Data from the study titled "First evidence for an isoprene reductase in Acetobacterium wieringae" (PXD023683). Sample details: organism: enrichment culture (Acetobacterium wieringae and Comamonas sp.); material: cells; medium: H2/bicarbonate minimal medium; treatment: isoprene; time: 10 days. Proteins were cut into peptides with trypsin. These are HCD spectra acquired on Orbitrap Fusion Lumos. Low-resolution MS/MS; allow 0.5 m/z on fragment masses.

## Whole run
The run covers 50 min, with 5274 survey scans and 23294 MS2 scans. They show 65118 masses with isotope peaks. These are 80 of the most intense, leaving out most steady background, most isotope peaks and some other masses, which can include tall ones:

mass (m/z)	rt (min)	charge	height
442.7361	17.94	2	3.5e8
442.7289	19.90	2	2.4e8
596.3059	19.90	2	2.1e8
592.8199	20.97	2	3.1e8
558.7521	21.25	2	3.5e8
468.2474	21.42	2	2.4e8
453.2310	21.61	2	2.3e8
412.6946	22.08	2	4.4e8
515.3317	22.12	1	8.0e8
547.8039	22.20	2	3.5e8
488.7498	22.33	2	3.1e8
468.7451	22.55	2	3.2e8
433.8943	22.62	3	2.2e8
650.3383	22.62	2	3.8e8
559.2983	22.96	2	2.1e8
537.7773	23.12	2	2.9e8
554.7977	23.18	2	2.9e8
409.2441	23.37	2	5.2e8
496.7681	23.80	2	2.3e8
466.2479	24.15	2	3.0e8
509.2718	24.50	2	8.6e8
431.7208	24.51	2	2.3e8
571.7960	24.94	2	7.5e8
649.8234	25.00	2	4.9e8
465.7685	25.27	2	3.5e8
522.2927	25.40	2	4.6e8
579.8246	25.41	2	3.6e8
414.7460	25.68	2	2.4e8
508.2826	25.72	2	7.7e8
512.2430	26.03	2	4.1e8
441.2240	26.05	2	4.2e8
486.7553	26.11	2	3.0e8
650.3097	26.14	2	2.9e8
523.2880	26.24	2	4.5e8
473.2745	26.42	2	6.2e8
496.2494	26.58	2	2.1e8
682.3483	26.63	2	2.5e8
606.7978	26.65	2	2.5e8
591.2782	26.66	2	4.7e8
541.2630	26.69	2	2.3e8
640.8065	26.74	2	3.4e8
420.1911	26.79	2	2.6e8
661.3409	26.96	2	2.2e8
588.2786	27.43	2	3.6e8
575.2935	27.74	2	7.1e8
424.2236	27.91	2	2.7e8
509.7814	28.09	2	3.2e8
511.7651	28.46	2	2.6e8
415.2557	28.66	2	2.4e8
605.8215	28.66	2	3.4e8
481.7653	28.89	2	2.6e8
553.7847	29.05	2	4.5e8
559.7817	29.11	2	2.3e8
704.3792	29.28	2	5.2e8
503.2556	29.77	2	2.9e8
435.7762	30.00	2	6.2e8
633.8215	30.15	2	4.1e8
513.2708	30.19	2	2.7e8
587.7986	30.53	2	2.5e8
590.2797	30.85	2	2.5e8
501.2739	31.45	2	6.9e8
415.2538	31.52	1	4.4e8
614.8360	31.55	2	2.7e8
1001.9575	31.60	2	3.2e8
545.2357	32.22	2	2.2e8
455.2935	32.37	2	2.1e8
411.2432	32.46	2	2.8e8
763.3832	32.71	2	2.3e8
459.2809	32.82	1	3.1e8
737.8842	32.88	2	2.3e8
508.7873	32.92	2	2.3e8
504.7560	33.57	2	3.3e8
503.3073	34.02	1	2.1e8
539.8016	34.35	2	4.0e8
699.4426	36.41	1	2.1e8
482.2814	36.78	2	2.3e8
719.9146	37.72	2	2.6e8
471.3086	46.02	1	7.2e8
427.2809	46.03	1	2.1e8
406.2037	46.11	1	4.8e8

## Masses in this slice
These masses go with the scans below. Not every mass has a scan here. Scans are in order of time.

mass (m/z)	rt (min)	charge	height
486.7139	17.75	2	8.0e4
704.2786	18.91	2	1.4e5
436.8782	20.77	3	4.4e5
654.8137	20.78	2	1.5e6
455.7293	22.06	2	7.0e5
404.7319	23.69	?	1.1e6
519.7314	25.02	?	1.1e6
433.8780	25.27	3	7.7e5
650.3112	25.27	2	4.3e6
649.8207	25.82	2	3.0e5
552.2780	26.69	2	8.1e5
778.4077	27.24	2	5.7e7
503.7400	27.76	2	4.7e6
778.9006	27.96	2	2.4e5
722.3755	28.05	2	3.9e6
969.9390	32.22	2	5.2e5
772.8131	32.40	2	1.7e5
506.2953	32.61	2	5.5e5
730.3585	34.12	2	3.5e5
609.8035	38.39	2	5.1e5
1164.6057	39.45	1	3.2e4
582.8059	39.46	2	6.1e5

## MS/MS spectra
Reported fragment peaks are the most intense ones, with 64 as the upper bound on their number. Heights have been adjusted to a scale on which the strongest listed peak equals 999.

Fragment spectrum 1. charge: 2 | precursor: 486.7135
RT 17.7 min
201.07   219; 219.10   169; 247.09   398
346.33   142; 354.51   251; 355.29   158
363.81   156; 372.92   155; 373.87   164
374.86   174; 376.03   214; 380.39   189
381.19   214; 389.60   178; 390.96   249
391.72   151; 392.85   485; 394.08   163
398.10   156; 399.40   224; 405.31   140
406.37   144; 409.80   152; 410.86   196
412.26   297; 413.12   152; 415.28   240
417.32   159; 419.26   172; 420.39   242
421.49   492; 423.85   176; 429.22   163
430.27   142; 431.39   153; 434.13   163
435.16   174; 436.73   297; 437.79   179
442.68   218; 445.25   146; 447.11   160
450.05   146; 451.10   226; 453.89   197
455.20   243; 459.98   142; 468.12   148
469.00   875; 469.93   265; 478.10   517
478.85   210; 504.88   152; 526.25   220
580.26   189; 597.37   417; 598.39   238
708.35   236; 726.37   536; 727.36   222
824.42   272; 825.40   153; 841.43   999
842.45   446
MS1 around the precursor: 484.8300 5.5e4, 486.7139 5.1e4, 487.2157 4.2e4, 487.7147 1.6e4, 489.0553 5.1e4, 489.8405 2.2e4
Ions assigned:
  412.26 y(3) +HQK
  526.25 y(4) +N
  597.37 y(5) +A
  726.37 y(6) +E
  363.81 y(6)²⁺
  841.43 y(7) +D
  421.49 y(7)²⁺
  247.09 b(2) +MD
  376.03 b(3) +E
  447.11 b(4) +A
  580.26 y(5)-NH3
  708.35 y(6)-H2O
  824.42 y(7)-NH3
  219.10 a(2)
  478.10 parent-H2O²⁺
  727.36 y(6) 13C
  825.40 y(7)-NH3 13C
  842.45 y(7) 13C
Suggested sequence: MDEANHQK [95%]

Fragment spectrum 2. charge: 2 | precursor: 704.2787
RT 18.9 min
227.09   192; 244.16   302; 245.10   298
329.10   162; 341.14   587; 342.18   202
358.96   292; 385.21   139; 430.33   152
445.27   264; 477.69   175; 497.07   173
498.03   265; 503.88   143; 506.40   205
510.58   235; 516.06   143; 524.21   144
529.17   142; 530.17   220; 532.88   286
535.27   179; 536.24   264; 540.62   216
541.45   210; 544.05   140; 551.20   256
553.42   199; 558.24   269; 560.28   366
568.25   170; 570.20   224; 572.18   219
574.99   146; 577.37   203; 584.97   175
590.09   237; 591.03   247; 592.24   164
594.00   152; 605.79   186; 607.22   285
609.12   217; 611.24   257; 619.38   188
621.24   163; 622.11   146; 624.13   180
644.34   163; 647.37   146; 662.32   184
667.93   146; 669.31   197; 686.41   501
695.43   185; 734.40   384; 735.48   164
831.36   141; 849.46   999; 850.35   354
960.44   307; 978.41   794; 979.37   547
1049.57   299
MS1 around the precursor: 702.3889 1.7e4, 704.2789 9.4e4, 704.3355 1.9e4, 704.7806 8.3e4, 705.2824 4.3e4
Ions assigned:
  244.16 y(2) +PK
  445.27 y(4) +SN
  560.28 y(5) +D
  647.37 y(6) +S
  734.40 y(7) +S
  849.46 y(8) +D
  978.41 y(9) +E
  1049.57 y(10) +A
  245.10 b(2) +ED
  227.09 b(2)-H2O
  341.14 b(3)-H2O
  831.36 y(8)-H2O or b(8)-NH3
  695.43 parent-H2O²⁺
  735.48 y(7) 13C
  850.35 y(8) 13C
  979.37 y(9) 13C
Suggested sequence: EDNAEDSSDSNPK [99%]

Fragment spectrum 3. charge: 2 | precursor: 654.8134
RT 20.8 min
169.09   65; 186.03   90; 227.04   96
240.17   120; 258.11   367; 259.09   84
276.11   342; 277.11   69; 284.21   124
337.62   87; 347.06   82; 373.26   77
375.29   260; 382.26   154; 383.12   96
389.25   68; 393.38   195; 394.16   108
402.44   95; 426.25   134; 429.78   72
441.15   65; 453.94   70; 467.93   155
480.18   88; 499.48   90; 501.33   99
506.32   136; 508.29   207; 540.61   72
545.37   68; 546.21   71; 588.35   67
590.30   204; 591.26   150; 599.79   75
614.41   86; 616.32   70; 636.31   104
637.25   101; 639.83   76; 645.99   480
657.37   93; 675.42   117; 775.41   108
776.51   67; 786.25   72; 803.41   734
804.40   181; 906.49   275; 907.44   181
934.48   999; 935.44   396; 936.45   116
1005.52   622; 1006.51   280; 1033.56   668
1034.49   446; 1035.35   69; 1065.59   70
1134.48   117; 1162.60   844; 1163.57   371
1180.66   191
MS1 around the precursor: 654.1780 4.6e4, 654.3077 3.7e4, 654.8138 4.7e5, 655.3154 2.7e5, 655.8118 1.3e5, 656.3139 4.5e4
Ions assigned:
  276.11 y(2) +EK
  375.29 y(3) +V
  506.32 y(4) +M
  1065.59 y(9)
  373.26 b(3) +SRE
  501.33 b(4) +Q
  588.35 b(5) +S
  675.42 b(6) +S
  803.41 b(7) +Q
  402.44 b(7)²⁺
  934.48 b(8) +M
  467.93 b(8)²⁺
  1033.56 b(9) +V
  1162.60 b(10) +E
  616.32 y(5)-H2O
  657.37 b(6)-H2O
  786.25 b(7)-NH3
  775.41 a(7)
  906.49 a(8)
  645.99 parent-H2O²⁺
  804.40 b(7) 13C
  935.44 b(8) 13C
  1034.49 b(9) 13C
  1163.57 b(10) 13C
Suggested sequence: SREQSSQMVEK [99%]

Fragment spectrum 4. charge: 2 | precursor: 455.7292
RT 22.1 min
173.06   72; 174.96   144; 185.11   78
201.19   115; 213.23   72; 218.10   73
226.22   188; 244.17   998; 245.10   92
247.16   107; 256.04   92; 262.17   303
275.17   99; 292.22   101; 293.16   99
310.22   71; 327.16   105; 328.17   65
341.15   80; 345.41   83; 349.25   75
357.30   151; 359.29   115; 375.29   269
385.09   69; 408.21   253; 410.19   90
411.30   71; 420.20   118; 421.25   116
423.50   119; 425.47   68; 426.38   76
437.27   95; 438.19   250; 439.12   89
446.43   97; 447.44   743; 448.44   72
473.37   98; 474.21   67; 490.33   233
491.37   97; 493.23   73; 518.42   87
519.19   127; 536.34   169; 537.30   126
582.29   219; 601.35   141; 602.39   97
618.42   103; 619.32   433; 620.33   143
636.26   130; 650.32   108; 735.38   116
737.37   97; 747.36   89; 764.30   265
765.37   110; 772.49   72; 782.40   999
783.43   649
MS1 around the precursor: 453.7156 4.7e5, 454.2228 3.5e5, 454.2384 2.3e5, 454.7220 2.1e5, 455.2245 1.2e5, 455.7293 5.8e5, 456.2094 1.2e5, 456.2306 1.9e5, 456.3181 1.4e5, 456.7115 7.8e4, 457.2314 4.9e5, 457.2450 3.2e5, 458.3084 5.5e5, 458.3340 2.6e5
Ions assigned:
  262.17 y(2) +DK
  375.29 y(3) +L
  490.33 y(4) +D
  619.32 y(5) +E
  310.22 y(5)²⁺
  782.40 y(6) +Y
  292.22 b(2) +KY
  421.25 b(3) +E
  536.34 b(4) +D
  764.30 b(6) +LD
  244.17 y(2)-H2O
  357.30 y(3)-H2O
  601.35 y(5)-H2O
  275.17 b(2)-NH3
  747.36 b(6)-NH3
  491.37 y(4) 13C
  620.33 y(5) 13C
  783.43 y(6) 13C
Suggested sequence: KYEDLDK [99%]

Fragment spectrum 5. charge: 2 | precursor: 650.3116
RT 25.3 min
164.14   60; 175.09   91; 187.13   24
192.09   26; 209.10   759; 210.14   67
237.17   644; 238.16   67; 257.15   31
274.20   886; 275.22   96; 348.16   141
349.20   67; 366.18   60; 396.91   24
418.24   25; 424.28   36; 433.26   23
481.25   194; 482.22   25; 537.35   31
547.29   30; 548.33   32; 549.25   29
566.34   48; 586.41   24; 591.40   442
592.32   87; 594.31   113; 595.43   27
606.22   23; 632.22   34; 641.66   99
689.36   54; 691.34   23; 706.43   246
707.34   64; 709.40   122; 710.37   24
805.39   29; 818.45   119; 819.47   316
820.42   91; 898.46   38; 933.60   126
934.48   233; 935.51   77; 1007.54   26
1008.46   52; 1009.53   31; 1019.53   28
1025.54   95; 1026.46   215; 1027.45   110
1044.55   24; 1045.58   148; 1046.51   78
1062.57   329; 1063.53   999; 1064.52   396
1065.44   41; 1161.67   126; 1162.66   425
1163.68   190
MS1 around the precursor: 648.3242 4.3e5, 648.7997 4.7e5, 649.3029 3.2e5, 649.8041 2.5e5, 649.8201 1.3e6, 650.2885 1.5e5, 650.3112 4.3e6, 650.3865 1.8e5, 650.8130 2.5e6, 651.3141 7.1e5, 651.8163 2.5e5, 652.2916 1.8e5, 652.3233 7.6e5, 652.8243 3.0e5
Ions assigned:
  175.09 y(1) +R
  274.20 y(2) +V
  591.40 y(5) +TTD
  706.43 y(6) +N[Deamidated]
  819.47 y(7) +L
  934.48 y(8) +D
  1063.53 y(9) +E
  1162.66 y(10) +V
  237.17 b(2) +HV
  366.18 b(3) +E
  481.25 b(4) +D
  594.31 b(5) +L
  709.40 b(6) +N[Deamidated]
  1026.46 b(9) +TTD
  257.15 y(2)-NH3
  689.36 y(6)-NH3
  1045.58 y(9)-H2O
  348.16 b(3)-H2O
  691.34 b(6)-H2O
  1008.46 b(9)-H2O
  209.10 a(2)
  566.34 a(5)
  641.66 parent-H2O²⁺
  482.22 b(4) 13C
  592.32 y(5) 13C
  595.43 b(5) 13C
  707.34 y(6) 13C
  710.37 b(6) 13C
  820.42 y(7) 13C
  935.51 y(8) 13C
  1027.45 b(9) 13C
  1064.52 y(9) 13C
  1163.68 y(10) 13C
Suggested sequence: HVEDLN[Deamidated]TTDVR [99%]

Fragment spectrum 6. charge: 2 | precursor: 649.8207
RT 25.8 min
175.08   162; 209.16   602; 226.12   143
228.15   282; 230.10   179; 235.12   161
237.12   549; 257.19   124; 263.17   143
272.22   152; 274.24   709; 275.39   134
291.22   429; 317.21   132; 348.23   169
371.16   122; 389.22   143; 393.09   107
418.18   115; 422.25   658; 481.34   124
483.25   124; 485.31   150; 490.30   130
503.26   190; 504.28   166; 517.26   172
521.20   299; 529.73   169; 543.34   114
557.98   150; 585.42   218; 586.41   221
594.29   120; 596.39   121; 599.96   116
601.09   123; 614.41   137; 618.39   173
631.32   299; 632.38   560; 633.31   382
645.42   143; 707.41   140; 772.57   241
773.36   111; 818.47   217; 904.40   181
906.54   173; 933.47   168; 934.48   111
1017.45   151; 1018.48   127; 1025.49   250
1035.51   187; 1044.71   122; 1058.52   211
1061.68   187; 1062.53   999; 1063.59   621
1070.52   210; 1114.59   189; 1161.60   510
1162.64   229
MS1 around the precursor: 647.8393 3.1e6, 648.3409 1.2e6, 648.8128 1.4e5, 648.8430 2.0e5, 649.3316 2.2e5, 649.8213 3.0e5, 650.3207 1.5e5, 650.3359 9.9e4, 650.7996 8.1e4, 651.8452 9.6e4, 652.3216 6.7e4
Compared with scan 5, the neutral mass is about 0.98 Da lighter. Recurring here: scan 5's b(2), b(4), b(5), y(1) and y(2).
Ions assigned:
  175.08 y(1) +R
  274.24 y(2) +V
  389.22 y(3) +D
  490.30 y(4) +T
  818.47 y(7) +LNT
  933.47 y(8) +D
  1062.53 y(9) +E
  1161.60 y(10) +V
  237.12 b(2) +HV
  481.34 b(4) +ED
  594.29 b(5) +L
  1025.49 b(9)
  257.19 y(2)-NH3
  348.23 b(3)-H2O
  209.16 a(2)
  934.48 y(8) 13C
  1063.59 y(9) 13C
  1162.64 y(10) 13C
Suggested sequence: HVEDLNTTDVR [99%]

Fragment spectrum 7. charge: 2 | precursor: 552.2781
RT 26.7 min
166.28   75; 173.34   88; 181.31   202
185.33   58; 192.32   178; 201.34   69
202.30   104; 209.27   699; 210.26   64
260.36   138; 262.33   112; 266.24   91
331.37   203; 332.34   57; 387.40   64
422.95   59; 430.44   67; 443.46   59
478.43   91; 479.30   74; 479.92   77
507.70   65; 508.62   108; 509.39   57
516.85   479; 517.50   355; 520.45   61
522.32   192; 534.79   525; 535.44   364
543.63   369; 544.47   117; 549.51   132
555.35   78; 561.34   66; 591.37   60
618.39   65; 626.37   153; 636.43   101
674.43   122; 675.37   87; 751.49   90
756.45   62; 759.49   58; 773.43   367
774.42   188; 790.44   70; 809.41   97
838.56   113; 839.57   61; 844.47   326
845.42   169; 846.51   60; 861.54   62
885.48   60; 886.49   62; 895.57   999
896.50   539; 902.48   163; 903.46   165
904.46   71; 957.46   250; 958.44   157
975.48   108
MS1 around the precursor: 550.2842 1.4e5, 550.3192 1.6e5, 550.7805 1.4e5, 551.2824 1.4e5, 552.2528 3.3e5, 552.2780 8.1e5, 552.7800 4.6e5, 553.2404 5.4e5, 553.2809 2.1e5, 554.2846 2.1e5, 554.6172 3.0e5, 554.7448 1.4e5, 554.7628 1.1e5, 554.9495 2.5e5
Ions assigned:
  260.36 y(2) +IK
  331.37 y(3) +A
  478.43 y(4) +F
  549.51 y(5) +A
  751.49 y(7) +SD
  838.56 y(8) +S
  895.57 y(9) +G
  516.85 y(10)²⁺ +H
  209.27 b(2) +AH
  266.24 b(3) +G
  555.35 b(6) +SSD
  626.37 b(7) +A
  773.43 b(8) +F
  844.47 b(9) +A
  957.46 b(10) +I
  756.45 b(8)-NH3
  181.31 a(2)
  543.63 parent-H2O²⁺
  774.42 b(8) 13C
  839.57 y(8) 13C
  845.42 b(9) 13C
  896.50 y(9) 13C
  958.44 b(10) 13C
Suggested sequence: AHGSSDAFAIK [99%]

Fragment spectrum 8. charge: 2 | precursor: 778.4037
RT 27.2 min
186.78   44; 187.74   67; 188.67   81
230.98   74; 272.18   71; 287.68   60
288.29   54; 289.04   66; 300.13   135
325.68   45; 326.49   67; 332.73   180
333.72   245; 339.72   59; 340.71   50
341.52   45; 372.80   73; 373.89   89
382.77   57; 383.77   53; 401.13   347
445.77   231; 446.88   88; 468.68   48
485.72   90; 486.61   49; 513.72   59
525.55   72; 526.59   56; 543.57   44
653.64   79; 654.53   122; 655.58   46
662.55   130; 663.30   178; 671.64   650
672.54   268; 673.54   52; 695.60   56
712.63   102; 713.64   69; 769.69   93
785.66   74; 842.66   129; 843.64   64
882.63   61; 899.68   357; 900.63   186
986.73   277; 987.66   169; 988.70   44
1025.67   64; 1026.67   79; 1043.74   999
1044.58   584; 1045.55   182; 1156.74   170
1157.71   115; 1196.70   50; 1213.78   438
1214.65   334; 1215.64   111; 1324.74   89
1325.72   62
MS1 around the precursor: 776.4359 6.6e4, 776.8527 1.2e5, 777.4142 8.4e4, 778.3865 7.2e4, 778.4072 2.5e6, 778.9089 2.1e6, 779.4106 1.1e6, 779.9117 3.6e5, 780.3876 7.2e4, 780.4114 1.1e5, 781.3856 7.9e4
Ions assigned:
  671.64 y(6)
  785.66 y(7) +N
  842.66 y(8) +G
  899.68 y(9) +G
  986.73 y(10) +S
  1043.74 y(11) +G
  1156.74 y(12) +L
  1213.78 y(13) +G
  653.64 y(6)-H2O
  654.53 y(6)-NH3
  882.63 y(9)-NH3
  1025.67 y(11)-H2O
  1026.67 y(11)-NH3
  662.55 y(14)-H2O²⁺
  326.49 b(3)-NH3
  769.69 parent-H2O²⁺
  655.58 y(6)-NH3 13C
  672.54 y(6) 13C
  843.64 y(8) 13C
  900.63 y(9) 13C
  987.66 y(10) 13C
  1044.58 y(11) 13C
  1157.71 y(12) 13C
  1214.65 y(13) 13C
Suggested sequence: ITQGLGSGGNPEIGQK [99%]

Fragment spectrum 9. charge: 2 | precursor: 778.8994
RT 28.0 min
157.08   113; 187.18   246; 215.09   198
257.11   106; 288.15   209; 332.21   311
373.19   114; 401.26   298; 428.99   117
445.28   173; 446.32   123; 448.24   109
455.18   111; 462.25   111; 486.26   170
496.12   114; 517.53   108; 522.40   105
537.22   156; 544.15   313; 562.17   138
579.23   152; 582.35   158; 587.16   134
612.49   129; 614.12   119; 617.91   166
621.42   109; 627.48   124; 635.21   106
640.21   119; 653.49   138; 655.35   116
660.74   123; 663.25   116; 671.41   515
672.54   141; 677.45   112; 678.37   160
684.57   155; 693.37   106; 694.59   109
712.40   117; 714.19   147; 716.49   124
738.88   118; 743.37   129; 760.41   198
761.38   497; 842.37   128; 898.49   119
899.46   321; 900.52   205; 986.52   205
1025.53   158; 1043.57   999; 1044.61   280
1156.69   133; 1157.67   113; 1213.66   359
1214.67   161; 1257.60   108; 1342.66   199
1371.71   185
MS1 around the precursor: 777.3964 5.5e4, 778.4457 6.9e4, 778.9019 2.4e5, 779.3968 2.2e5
Against scan 8, this peptide measures about 0.99 Da heavier. Shared peaks include scan 8's y(6), y(8), y(9), y(10), y(11), y(12) and y(13).
Ions assigned:
  332.21 y(3) +GQK
  445.28 y(4) +I
  671.41 y(6) +PE
  842.37 y(8) +GN
  899.46 y(9) +G
  986.52 y(10) +S
  1043.57 y(11) +G
  522.40 y(11)²⁺
  1156.69 y(12) +L
  1213.66 y(13) +G
  1342.66 y(14) +Q[Deamidated]
  215.09 b(2) +IT
  401.26 b(4) +Q[Deamidated]G
  257.11 y(2)-H2O
  1025.53 y(11)-H2O
  187.18 a(2)
  373.19 a(4)
  486.26 a(5)
  672.54 y(6) 13C
  900.52 y(9) 13C
  1044.61 y(11) 13C
  1157.67 y(12) 13C
  1214.67 y(13) 13C
Suggested sequence: ITQ[Deamidated]GLGSGGNPEIGQK [95%]

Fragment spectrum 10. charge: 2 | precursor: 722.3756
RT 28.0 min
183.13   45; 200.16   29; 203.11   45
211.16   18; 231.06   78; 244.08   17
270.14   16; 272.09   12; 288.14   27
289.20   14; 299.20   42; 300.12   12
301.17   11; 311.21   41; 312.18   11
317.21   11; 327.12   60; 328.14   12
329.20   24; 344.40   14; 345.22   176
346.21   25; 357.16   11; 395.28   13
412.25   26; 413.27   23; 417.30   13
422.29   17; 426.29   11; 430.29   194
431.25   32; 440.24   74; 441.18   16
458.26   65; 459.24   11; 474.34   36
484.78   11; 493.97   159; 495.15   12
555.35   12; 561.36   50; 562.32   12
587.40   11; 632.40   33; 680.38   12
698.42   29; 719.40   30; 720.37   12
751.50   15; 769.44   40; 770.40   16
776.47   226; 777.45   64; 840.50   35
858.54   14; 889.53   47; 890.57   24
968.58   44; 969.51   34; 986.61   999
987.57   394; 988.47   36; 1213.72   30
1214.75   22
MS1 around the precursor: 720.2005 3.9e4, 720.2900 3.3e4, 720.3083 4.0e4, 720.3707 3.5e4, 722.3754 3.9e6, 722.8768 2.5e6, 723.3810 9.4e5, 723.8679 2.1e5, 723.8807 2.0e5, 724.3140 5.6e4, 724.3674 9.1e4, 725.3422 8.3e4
Ions assigned:
  417.30 y(4)
  474.34 y(5) +G
  561.36 y(6) +S
  632.40 y(7) +A
  719.40 y(8) +S
  776.47 y(9) +G
  889.53 y(10) +I
  986.61 y(11) +P
  493.97 y(11)²⁺
  1213.72 y(14) +GGI
  231.06 b(2) +TE
  288.14 b(3) +G
  345.22 b(4) +G
  458.26 b(5) +I
  200.16 y(2)-H2O
  968.58 y(11)-H2O
  327.12 b(4)-H2O
  440.24 b(5)-H2O
  203.11 a(2)
  430.29 a(5)
  441.18 b(5)-H2O 13C
  459.24 b(5) 13C
  562.32 y(6) 13C
  720.37 y(8) 13C
  777.45 y(9) 13C
  890.57 y(10) 13C
  987.57 y(11) 13C
  1214.75 y(14) 13C
Suggested sequence: TEGGIPIGSASGQAAK [99%]

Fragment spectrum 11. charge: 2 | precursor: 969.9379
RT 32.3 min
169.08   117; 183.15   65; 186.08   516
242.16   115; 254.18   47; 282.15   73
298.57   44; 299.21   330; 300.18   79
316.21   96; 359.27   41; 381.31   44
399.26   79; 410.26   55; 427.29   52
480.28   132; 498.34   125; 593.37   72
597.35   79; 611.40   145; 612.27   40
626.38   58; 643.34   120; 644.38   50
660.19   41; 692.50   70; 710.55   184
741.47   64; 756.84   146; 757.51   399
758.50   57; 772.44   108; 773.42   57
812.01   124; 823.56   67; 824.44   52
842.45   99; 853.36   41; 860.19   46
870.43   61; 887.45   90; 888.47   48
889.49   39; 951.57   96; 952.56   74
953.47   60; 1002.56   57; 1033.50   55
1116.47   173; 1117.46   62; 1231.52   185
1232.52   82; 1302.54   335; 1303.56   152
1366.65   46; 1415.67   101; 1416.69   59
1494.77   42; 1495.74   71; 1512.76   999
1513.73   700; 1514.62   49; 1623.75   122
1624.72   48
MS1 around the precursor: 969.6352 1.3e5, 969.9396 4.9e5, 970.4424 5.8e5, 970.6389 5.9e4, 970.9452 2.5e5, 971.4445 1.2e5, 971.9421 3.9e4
Ions assigned:
  480.28 y(4)
  643.34 y(5) +Y
  772.44 y(6) +E
  887.45 y(7) +D
  1002.56 y(8) +D
  1116.47 y(9) +N
  1231.52 y(10) +D
  1302.54 y(11) +A
  1415.67 y(12) +I
  1512.76 y(13) +P
  756.84 y(13)²⁺
  186.08 b(2) +GQ
  299.21 b(3) +L
  427.29 b(4) +Q
  823.56 b(8)
  626.38 y(5)-NH3
  870.43 y(7)-NH3
  1494.77 y(13)-H2O
  1495.74 y(13)-NH3
  1623.75 y(14)-NH3
  812.01 y(14)-H2O²⁺
  169.08 b(2)-NH3
  282.15 b(3)-NH3
  410.26 b(4)-NH3
  399.26 a(4)
  644.38 y(5) 13C
  773.42 y(6) 13C
  888.47 y(7) 13C
  1117.46 y(9) 13C
  1232.52 y(10) 13C
  1303.56 y(11) 13C
  1416.69 y(12) 13C
  1513.73 y(13) 13C
  1624.72 y(14)-NH3 13C
Suggested sequence: GQLQPIADNDDEYGFEK [99%]

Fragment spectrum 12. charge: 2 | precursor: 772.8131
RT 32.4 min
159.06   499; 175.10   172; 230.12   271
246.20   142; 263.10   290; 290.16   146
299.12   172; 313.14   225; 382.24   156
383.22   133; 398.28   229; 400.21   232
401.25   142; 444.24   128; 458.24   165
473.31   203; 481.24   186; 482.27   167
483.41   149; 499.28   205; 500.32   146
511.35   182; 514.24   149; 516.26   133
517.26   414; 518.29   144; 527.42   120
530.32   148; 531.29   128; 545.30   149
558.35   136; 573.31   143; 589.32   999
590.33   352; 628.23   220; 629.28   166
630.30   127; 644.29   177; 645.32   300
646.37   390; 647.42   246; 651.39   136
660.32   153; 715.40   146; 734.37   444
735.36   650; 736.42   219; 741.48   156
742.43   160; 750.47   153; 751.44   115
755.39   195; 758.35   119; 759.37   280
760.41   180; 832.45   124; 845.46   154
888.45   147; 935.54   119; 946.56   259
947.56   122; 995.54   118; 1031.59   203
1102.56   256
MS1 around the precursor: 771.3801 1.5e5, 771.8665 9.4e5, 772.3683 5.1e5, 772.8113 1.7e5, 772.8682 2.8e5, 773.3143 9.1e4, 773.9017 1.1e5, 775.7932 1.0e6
Ions assigned: -
Suggested sequence: unidentified

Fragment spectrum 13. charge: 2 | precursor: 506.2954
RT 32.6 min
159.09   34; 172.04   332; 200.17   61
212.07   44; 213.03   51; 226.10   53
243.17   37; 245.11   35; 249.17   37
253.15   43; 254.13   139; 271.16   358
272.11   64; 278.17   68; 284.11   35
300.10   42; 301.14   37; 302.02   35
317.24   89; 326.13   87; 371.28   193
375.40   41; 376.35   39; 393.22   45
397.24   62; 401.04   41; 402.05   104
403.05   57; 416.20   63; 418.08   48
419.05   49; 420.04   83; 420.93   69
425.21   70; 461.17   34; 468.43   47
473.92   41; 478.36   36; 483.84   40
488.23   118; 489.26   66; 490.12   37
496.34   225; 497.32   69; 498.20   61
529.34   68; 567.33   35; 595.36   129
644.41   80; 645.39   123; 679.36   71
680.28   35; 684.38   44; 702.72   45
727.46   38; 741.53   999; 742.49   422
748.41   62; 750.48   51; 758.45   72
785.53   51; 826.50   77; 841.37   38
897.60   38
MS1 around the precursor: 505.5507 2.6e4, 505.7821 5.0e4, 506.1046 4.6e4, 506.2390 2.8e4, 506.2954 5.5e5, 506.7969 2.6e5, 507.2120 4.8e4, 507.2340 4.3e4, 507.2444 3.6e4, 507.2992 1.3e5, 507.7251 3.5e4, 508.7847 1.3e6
Ions assigned:
  317.24 y(3) +AVK
  416.20 y(4) +V
  529.34 y(5) +L
  644.41 y(6) +D
  741.53 y(7) +P
  371.28 y(7)²⁺
  897.60 y(9) +GV
  172.04 b(2) +NG
  271.16 b(3) +V
  253.15 b(3)-H2O
  254.13 b(3)-NH3
  748.41 b(8)-H2O
  243.17 a(3)
  742.49 y(7) 13C
Suggested sequence: NGVPDLVAVK [99%]

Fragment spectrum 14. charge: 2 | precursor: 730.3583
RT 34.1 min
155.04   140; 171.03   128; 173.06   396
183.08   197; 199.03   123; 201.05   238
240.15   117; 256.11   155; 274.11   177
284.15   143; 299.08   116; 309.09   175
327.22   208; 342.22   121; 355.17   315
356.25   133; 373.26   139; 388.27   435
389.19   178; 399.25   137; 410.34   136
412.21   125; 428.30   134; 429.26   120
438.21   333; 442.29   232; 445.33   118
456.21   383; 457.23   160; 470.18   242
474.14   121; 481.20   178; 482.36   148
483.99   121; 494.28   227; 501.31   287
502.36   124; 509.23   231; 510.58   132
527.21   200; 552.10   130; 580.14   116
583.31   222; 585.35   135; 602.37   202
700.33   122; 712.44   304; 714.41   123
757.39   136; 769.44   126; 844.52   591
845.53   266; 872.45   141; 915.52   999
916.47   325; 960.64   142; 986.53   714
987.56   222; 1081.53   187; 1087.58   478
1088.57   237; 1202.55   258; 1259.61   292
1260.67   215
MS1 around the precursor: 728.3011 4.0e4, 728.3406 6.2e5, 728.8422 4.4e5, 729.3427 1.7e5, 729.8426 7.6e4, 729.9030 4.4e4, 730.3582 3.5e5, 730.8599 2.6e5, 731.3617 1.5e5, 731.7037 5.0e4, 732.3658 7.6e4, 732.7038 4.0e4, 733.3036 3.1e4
Ions assigned:
  388.27 y(4)
  501.31 y(5) +L
  844.52 y(8) +DPM
  915.52 y(9) +A
  986.53 y(10) +A
  1087.58 y(11) +T
  1202.55 y(12) +D
  1259.61 y(13) +G
  201.05 b(2) +EA
  373.26 b(4) +GD
  474.14 b(5) +T
  712.44 y(7)-NH3
  183.08 b(2)-H2O
  240.15 b(3)-H2O
  355.17 b(4)-H2O
  456.21 b(5)-H2O
  527.21 b(6)-H2O
  173.06 a(2)
  457.23 b(5)-H2O 13C
  502.36 y(5) 13C
  845.53 y(8) 13C
  916.47 y(9) 13C
  987.56 y(10) 13C
  1088.57 y(11) 13C
  1260.67 y(13) 13C
Suggested sequence: EAGDTAADPMLGALK [99%]

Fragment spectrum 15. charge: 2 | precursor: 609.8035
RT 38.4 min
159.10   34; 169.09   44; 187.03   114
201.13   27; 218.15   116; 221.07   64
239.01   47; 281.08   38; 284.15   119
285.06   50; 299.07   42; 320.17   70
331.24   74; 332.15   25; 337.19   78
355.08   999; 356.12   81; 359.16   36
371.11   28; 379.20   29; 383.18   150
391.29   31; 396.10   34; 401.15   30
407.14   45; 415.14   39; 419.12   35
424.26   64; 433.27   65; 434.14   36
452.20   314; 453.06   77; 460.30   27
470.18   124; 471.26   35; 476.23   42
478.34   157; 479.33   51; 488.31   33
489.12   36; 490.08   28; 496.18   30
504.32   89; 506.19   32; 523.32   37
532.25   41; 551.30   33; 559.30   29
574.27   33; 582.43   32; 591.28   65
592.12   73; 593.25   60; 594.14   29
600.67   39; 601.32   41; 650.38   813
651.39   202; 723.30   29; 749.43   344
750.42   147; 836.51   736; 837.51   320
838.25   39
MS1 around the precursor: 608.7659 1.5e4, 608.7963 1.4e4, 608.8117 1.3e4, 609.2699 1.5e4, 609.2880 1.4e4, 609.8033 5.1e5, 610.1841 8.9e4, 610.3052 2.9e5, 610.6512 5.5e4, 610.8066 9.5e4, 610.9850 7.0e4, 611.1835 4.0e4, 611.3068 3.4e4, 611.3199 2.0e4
Ions assigned:
  218.15 y(2) +AK
  331.24 y(3) +L
  478.34 y(4) +F
  650.38 y(6) +GD
  749.43 y(7) +V
  836.51 y(8) +S
  169.09 b(2) +[Gln->pyro-Glu]-QG
  284.15 b(3) +D
  383.18 b(4) +V
  470.18 b(5) +S
  201.13 y(2)-NH3
  460.30 y(4)-H2O
  452.20 b(5)-H2O
  551.30 b(6)-H2O
  723.30 b(8)-H2O
  355.08 a(4)
  453.06 b(5)-H2O 13C
  471.26 b(5) 13C
  479.33 y(4) 13C
  651.39 y(6) 13C
  750.42 y(7) 13C
  837.51 y(8) 13C
Suggested sequence: [Gln->pyro-Glu]-QGDVSVGDFLAK [99%]

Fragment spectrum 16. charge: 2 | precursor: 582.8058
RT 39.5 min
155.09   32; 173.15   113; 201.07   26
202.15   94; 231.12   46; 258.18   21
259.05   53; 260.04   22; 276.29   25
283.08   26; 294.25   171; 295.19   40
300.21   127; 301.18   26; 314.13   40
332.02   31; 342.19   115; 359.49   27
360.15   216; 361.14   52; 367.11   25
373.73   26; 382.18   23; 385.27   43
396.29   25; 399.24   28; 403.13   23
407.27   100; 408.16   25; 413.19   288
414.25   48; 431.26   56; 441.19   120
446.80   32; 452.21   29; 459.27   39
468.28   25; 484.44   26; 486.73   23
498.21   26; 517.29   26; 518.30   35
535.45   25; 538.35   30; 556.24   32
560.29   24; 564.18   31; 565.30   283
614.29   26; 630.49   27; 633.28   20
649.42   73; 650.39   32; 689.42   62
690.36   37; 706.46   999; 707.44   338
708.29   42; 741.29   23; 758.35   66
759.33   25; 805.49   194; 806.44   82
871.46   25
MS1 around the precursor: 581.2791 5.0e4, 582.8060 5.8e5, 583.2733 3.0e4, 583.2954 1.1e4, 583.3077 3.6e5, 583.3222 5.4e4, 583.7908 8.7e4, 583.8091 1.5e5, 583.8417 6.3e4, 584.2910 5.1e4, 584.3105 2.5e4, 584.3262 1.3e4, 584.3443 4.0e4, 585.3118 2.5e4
Ions assigned:
  294.25 y(2) +FK
  407.27 y(3) +I
  535.45 y(4) +Q
  649.42 y(5) +N
  706.46 y(6) +G
  805.49 y(7) +V
  259.05 b(2) +[Gln->pyro-Glu]-QF
  360.15 b(3) +T
  459.27 b(4) +V
  758.35 b(7) +GNQ
  871.46 b(8) +I
  517.29 y(4)-H2O
  689.42 y(6)-NH3
  342.19 b(3)-H2O
  441.19 b(4)-H2O
  498.21 b(5)-H2O
  741.29 b(7)-NH3
  231.12 a(2)
  431.26 a(4)
  361.14 b(3) 13C
  408.16 y(3) 13C
  650.39 y(5) 13C
  707.44 y(6) 13C
  759.33 b(7) 13C
  806.44 y(7) 13C
Suggested sequence: [Gln->pyro-Glu]-QFTVGNQIFK [99%]

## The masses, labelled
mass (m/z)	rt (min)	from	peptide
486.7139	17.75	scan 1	MDEANHQK
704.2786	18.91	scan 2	EDNAEDSSDSNPK
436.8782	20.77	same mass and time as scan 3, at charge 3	SREQSSQMVEK
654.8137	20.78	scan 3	SREQSSQMVEK
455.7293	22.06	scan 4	KYEDLDK
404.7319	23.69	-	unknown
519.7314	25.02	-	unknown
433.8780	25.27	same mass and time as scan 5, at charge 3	HVEDLN[Deamidated]TTDVR
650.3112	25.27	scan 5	HVEDLN[Deamidated]TTDVR
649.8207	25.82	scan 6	HVEDLNTTDVR
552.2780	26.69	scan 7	AHGSSDAFAIK
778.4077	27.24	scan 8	ITQGLGSGGNPEIGQK
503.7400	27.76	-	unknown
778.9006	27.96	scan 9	ITQ[Deamidated]GLGSGGNPEIGQK
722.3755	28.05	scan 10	TEGGIPIGSASGQAAK
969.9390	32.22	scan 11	GQLQPIADNDDEYGFEK
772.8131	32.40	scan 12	unknown
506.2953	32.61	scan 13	NGVPDLVAVK
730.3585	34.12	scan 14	EAGDTAADPMLGALK
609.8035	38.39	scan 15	[Gln->pyro-Glu]-QGDVSVGDFLAK
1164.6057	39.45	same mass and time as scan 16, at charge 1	[Gln->pyro-Glu]-QFTVGNQIFK
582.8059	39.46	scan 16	[Gln->pyro-Glu]-QFTVGNQIFK